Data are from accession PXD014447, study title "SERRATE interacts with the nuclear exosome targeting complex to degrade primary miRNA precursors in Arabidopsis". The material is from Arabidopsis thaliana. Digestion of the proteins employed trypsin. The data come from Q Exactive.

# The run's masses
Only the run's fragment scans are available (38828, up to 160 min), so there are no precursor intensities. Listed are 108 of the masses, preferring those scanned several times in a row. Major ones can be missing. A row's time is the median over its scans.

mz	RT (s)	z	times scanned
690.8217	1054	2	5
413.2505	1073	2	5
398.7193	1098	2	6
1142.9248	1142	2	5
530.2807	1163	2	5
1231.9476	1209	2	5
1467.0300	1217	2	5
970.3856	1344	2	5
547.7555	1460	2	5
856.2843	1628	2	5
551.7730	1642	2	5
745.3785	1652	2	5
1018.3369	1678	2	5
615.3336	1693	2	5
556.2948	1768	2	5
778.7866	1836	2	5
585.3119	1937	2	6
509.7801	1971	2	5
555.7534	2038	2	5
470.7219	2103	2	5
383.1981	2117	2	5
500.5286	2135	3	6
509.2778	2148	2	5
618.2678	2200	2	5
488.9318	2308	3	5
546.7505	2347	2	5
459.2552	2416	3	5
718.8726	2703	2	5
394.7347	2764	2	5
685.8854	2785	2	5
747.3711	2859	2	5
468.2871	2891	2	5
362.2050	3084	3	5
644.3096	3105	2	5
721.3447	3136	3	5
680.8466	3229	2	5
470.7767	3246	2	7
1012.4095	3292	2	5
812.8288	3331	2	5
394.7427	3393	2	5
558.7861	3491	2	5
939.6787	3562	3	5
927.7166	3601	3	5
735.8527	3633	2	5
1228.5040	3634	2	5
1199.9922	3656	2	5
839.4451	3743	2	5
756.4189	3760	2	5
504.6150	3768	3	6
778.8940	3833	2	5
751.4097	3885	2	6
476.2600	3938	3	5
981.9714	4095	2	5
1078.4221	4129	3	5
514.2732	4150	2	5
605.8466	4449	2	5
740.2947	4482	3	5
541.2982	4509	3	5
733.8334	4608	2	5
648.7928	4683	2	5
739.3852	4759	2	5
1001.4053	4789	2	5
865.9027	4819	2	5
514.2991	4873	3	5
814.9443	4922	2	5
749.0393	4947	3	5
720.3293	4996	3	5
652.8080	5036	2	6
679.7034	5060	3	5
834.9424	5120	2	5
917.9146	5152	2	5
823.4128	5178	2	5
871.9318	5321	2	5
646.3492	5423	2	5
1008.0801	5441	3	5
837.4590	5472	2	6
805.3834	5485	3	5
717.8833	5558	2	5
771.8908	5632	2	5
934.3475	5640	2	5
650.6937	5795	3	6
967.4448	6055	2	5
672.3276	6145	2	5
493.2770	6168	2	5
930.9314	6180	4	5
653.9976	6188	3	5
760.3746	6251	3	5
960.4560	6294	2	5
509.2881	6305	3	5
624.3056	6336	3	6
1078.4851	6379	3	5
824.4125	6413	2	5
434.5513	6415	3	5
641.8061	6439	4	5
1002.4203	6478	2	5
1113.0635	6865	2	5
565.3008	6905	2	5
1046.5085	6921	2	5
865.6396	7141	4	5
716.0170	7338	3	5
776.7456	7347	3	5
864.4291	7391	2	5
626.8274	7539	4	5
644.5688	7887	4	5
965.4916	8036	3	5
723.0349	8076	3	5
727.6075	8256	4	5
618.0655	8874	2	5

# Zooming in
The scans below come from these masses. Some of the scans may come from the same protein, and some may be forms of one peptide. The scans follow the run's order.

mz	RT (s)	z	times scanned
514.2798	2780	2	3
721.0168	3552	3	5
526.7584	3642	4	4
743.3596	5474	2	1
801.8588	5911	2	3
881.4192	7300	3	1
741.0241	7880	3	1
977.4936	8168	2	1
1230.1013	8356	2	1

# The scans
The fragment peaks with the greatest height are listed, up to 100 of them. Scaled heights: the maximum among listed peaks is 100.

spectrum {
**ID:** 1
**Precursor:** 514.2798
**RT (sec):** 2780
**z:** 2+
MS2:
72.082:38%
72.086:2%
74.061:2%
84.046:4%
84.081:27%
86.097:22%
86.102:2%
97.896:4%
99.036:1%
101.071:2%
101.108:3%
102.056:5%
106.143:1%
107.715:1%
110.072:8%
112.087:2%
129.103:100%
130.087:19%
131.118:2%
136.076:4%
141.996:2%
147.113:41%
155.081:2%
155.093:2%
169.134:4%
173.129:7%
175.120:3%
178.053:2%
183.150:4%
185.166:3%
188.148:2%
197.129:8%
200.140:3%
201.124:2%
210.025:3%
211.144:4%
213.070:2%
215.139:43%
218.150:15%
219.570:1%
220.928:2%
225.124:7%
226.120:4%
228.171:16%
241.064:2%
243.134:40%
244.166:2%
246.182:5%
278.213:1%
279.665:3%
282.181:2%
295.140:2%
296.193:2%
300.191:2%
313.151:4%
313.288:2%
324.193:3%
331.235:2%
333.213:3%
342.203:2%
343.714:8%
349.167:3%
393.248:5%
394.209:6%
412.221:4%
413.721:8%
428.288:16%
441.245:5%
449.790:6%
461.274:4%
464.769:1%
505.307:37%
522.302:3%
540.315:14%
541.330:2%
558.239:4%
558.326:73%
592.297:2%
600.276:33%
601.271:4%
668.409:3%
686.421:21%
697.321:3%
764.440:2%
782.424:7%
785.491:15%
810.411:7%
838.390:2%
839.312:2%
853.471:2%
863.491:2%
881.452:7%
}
Candidate: [Acetyl]-ANRTDPLAK, very likely
Labelled peaks: 147.113 is y1 | 218.150 is y2 | 331.235 is y3 | 428.288 is y4 | 600.276 is b5 | 697.321 is b6 | 349.167 is b6++ | 810.411 is b7 | 881.452 is b8 | 129.103 is y1-H2O | 130.087 is y1-NH3 | 200.140 is y2-H2O | 201.124 is y2-NH3 | 282.181 is internal PLA | 74.061 is immonium T | 84.081 is immonium K-NH3 | 86.097 is immonium L/I | 101.108 is immonium K | 112.087 is immonium R-NH3

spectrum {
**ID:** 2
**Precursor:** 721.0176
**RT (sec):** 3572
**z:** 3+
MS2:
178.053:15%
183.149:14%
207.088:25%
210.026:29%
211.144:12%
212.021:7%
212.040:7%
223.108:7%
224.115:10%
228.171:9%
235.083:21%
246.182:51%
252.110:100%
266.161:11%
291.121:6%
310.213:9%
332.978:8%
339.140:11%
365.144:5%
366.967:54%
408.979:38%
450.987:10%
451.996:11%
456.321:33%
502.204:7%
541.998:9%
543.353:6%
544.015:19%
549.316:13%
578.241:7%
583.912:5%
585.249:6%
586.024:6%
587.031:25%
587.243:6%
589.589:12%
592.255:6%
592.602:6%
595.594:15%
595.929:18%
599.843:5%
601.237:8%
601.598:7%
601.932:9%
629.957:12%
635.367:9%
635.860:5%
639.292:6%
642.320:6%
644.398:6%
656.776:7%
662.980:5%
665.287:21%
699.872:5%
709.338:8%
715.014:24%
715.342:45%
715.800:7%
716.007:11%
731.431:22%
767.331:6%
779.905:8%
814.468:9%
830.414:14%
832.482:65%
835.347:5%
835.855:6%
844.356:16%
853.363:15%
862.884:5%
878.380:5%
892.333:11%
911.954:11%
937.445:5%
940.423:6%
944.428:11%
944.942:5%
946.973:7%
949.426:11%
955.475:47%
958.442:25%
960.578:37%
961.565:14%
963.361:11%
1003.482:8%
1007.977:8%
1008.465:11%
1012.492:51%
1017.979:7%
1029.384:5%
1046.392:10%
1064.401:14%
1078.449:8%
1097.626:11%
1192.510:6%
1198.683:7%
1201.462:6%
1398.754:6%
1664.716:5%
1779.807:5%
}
Candidate: HNSYTC[Carbamidomethyl]EATHKTSTSPIVK, near certain
Labelled peaks: 246.182 is y2 | 456.321 is y4 | 543.353 is y5 | 644.398 is y6 | 731.431 is y7 | 832.482 is y8 | 960.578 is y9 | 1097.626 is y10 | 549.316 is y10++ | 1198.683 is y11 | 599.843 is y11++ | 635.367 is y12++ | 1398.754 is y13 | 699.872 is y13++ | 779.905 is y14++ | 830.414 is y15++ | 911.954 is y16++ | 955.475 is y17++ | 1012.492 is y18++ | 252.110 is b2 | 339.140 is b3 | 502.204 is b4 | 892.333 is b7 | 963.361 is b8 | 1064.401 is b9 | 1201.462 is b10 | 601.237 is b10++ | 665.287 is b11++ | 715.800 is b12++ | 853.363 is b15++ | 958.442 is b17++ | 1007.977 is b18++ | 228.171 is y2-H2O | 814.468 is y8-H2O | 946.973 is y17-NH3++ | 1003.482 is y18-H2O++ | 235.083 is b2-NH3 | 585.249 is b5-H2O | 1046.392 is b9-H2O | 656.776 is b11-NH3++ | 844.356 is b15-H2O++ | 949.426 is b17-H2O++ | 224.115 is a2 | 715.014 is parent-H2O+++ | 715.342 is parent-NH3+++ | 183.149 is internal PI-CO | 211.144 is internal PI | 266.161 is internal HK | 310.213 is internal PIV | 365.144 is internal NSY

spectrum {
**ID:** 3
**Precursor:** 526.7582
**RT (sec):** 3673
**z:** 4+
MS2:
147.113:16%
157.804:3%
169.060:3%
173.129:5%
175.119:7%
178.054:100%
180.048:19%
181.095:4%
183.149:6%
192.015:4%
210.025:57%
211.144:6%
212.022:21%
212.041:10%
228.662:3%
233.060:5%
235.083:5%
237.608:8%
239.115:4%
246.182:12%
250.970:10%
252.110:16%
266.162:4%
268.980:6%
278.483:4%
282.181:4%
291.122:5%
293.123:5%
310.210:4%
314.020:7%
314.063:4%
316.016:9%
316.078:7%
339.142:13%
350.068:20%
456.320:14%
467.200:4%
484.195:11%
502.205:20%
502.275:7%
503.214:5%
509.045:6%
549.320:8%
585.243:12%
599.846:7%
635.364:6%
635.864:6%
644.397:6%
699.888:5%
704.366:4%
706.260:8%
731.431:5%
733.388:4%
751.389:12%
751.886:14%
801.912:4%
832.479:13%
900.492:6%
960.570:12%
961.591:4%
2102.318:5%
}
Compared with scan 2, this peptide measures about 57.03 Da lighter. Recurring here: that scan's y6, y7, y8, y9, y10++, y11++, y12++ and y13++. Moved by the same mass, divided by the ion's charge: that scan's y14++ to 751.389, y15++ to 801.912.
Candidate: HNSYTCEATHKTSTSPIVK, near certain
Labelled peaks: 147.113 is y1 | 246.182 is y2 | 456.320 is y4 | 228.662 is y4++ | 644.397 is y6 | 731.431 is y7 | 832.479 is y8 | 960.570 is y9 | 549.320 is y10++ | 599.846 is y11++ | 635.364 is y12++ | 699.888 is y13++ | 751.389 is y14++ | 801.912 is y15++ | 252.110 is b2 | 339.142 is b3 | 502.205 is b4 | 706.260 is b6 | 235.083 is b2-NH3 | 484.195 is b4-H2O | 585.243 is b5-H2O | 293.123 is b5-H2O++ | 635.864 is y12++ M+1 | 751.886 is y14++ M+1

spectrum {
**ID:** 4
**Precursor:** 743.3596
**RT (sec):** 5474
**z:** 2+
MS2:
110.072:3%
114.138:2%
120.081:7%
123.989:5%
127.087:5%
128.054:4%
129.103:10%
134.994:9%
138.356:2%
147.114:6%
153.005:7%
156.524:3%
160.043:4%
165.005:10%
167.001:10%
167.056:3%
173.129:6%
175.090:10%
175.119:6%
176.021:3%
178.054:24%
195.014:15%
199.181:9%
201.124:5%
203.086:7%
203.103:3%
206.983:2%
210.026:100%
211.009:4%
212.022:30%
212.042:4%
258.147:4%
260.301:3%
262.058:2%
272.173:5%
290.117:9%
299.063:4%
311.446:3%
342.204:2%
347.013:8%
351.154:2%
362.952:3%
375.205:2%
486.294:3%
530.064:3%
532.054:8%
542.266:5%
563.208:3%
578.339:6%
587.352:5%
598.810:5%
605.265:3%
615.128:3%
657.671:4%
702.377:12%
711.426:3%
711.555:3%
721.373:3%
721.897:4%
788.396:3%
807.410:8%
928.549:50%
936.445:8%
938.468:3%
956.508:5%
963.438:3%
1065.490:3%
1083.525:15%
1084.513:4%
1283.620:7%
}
Candidate: AMSLFENDQRFK, near certain
Labelled peaks: 147.114 is y1 | 578.339 is y4 | 807.410 is y6 | 936.445 is y7 | 1083.525 is y8 | 542.266 is y8++ | 598.810 is y9++ | 1283.620 is y10 | 203.086 is b2 | 290.117 is b3 | 129.103 is y1-H2O | 175.090 is a2 | 120.081 is immonium F

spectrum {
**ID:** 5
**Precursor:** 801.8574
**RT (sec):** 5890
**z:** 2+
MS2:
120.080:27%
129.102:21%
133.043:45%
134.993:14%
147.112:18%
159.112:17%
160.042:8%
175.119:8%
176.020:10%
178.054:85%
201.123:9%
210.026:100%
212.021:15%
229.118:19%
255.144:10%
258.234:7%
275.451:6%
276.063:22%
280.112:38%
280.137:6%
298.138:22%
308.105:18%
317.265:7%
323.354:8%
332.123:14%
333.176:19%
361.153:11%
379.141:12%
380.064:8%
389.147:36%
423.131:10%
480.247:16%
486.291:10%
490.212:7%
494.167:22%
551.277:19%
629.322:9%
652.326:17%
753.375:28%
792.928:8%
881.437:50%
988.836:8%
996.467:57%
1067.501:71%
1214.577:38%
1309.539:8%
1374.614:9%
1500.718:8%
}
Candidate: IDC[Carbamidomethyl]FADGATTAFGEK, near certain
Labelled peaks: 147.112 is y1 | 333.176 is y3 | 480.247 is y4 | 551.277 is y5 | 652.326 is y6 | 753.375 is y7 | 881.437 is y9 | 996.467 is y10 | 1067.501 is y11 | 1214.577 is y12 | 1374.614 is y13 | 229.118 is b2 | 389.147 is b3 | 129.102 is y1-H2O | 490.212 is y10-NH3++ | 1309.539 is b13-H2O | 201.123 is a2 | 361.153 is a3 | 276.063 is internal DC[Carbamidomethyl] | 280.112 is internal C[Carbamidomethyl]F-CO | 308.105 is internal C[Carbamidomethyl]F | 379.141 is internal C[Carbamidomethyl]FA | 423.131 is internal DC[Carbamidomethyl]F | 494.167 is internal DC[Carbamidomethyl]FA | 120.080 is immonium F | 133.043 is immonium C(cam)

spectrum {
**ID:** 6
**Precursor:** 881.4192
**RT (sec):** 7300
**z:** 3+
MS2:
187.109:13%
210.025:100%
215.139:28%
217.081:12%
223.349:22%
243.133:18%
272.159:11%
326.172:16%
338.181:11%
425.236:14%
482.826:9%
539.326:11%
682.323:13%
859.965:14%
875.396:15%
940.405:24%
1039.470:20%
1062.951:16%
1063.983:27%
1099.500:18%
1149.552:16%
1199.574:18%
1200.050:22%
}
Candidate: EITVASNWEDSKQLVEESQEYR via the M+2 peak, very likely
Labelled peaks: 338.181 is y2 | 682.323 is y5 | 940.405 is y7 | 1039.470 is y8 | 1063.983 is y17++ | 1099.500 is y18++ | 1199.574 is y20++ | 243.133 is b2 | 326.172 is b3-H2O | 425.236 is b4-H2O | 215.139 is a2 | 217.081 is internal ES | 272.159 is internal TVA

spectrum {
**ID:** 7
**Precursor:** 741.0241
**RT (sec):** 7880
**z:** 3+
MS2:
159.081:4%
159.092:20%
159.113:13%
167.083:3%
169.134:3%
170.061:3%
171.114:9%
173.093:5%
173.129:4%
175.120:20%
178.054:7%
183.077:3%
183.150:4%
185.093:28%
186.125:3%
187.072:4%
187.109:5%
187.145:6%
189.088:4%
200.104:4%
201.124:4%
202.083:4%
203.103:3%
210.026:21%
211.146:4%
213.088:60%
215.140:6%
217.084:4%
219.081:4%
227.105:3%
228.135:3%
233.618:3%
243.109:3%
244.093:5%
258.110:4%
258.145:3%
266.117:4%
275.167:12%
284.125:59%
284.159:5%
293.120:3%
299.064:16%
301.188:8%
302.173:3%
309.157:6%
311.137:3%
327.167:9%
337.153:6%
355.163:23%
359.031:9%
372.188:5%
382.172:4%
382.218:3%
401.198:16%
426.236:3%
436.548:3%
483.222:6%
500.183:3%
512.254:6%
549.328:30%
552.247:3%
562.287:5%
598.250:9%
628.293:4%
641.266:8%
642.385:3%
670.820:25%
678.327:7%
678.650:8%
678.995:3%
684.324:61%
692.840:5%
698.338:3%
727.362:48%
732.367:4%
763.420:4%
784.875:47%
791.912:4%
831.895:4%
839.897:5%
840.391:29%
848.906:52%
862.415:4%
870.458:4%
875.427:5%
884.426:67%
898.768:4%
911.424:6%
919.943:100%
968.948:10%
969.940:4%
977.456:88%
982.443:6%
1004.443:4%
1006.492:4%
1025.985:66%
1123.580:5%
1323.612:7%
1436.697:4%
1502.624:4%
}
Candidate: GIPDAAQDLSTEMEVDAFRR, near certain
Labelled peaks: 175.120 is y1 | 549.328 is y4 | 275.167 is y4++ | 763.420 is y6 | 382.218 is y6++ | 512.254 is y8++ | 670.820 is y11++ | 727.362 is y12++ | 784.875 is y13++ | 848.906 is y14++ | 884.426 is y15++ | 919.943 is y16++ | 977.456 is y17++ | 1025.985 is y18++ | 684.324 is y18+++ | 171.114 is b2 | 1323.612 is y11-NH3 | 1436.697 is y12-NH3 | 839.897 is y14-H2O++ | 840.391 is y14-NH3++ | 911.424 is y16-NH3++ | 968.948 is y17-NH3++ | 173.129 is internal LS-CO | 183.150 is internal IP-CO | 185.093 is internal PD-CO | 187.072 is internal DA | 189.088 is internal ST | 200.104 is internal AQ | 201.124 is internal LS | 211.146 is internal IP | 213.088 is internal PD | 244.093 is internal QD | 258.110 is internal DAA | 284.125 is internal PDA | 302.173 is internal LST | 355.163 is internal PDAA | 483.222 is internal PDAAQ | 598.250 is internal PDAAQD

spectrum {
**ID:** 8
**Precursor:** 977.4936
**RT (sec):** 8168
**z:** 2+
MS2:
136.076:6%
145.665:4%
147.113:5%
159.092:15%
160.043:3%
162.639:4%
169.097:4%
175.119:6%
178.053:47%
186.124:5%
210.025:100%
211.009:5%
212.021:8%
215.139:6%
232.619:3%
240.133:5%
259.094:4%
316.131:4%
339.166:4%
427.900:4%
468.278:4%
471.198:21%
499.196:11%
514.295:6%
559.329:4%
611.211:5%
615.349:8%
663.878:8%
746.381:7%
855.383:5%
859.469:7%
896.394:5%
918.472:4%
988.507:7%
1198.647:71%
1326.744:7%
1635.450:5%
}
Candidate: [Gln->pyro-Glu]-QSNWEKPLELMTPLER, near certain
Labelled peaks: 175.119 is y1 | 514.295 is y4 | 615.349 is y5 | 746.381 is y6 | 859.469 is y7 | 988.507 is y8 | 1198.647 is y10 | 1326.744 is y11 | 663.878 is y11++ | 499.196 is b4 | 611.211 is b5-NH3 | 471.198 is a4 | 468.278 is internal EKPL | 159.092 is immonium W

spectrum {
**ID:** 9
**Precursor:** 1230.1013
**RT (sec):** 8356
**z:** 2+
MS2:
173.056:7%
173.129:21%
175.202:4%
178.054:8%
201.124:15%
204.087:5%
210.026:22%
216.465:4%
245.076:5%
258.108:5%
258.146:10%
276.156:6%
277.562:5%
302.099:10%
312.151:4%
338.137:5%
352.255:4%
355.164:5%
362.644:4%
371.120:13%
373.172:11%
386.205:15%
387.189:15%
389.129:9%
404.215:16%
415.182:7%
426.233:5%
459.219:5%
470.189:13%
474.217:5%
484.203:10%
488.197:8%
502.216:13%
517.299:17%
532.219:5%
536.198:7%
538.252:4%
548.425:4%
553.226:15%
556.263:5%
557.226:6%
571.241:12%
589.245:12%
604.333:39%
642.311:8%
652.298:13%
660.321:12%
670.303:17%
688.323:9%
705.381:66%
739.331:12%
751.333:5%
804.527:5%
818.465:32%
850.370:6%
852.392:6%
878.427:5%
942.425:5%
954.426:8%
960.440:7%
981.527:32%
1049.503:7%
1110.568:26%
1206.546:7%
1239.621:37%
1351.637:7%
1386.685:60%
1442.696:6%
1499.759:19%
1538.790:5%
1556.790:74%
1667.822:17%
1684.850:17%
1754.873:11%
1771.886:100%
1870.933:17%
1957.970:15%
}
Candidate: SIGDESVSQGLFEEYITSLQEK, near certain
Labelled peaks: 276.156 is y2 | 404.215 is y3 | 517.299 is y4 | 604.333 is y5 | 705.381 is y6 | 818.465 is y7 | 981.527 is y8 | 1110.568 is y9 | 1239.621 is y10 | 1386.685 is y11 | 1499.759 is y12 | 1556.790 is y13 | 1684.850 is y14 | 1771.886 is y15 | 1870.933 is y16 | 1957.970 is y17 | 201.124 is b2 | 258.146 is b3 | 373.172 is b4 | 502.216 is b5 | 589.245 is b6 | 688.323 is b7 | 960.440 is b10 | 386.205 is y3-H2O | 387.189 is y3-NH3 | 1538.790 is y13-H2O | 1667.822 is y14-NH3 | 1754.873 is y15-NH3 | 355.164 is b4-H2O | 484.203 is b5-H2O | 571.241 is b6-H2O | 670.303 is b7-H2O | 942.425 is b10-H2O | 173.129 is a2 | 474.217 is a5 | 660.321 is a7 | 173.056 is internal GD | 245.076 is internal DE | 258.108 is internal QE | 302.099 is internal GDE | 389.129 is internal GDES | 415.182 is internal IGDE

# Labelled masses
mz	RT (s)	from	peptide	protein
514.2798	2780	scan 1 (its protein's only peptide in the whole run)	[Acetyl]-ANRTDPLAK	PRP38 (rests on one peptide)
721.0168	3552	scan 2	HNSYTC[Carbamidomethyl]EATHKTSTSPIVK	-
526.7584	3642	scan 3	HNSYTCEATHKTSTSPIVK	-
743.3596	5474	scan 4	AMSLFENDQRFK	PRP40A
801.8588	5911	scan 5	IDC[Carbamidomethyl]FADGATTAFGEK	Nucleolar protein 56 (A0A7G2E185)
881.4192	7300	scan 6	EITVASNWEDSKQLVEESQEYR via the M+2 peak	PRP40A
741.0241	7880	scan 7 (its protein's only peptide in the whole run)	GIPDAAQDLSTEMEVDAFRR	Ribosomal RNA-processing protein 43 (Q9ZUI4) (rests on one peptide)
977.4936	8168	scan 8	[Gln->pyro-Glu]-QSNWEKPLELMTPLER	PRP40A
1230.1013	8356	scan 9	SIGDESVSQGLFEEYITSLQEK	PRP40A

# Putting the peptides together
- Scans 4, 6, 8 and 9: 4 peptides of Pre-mRNA-processing protein 40A (PRP40A, B6EUA9). These scans cover residues 209-224, 497-508 and 762-805 of its 958 residues.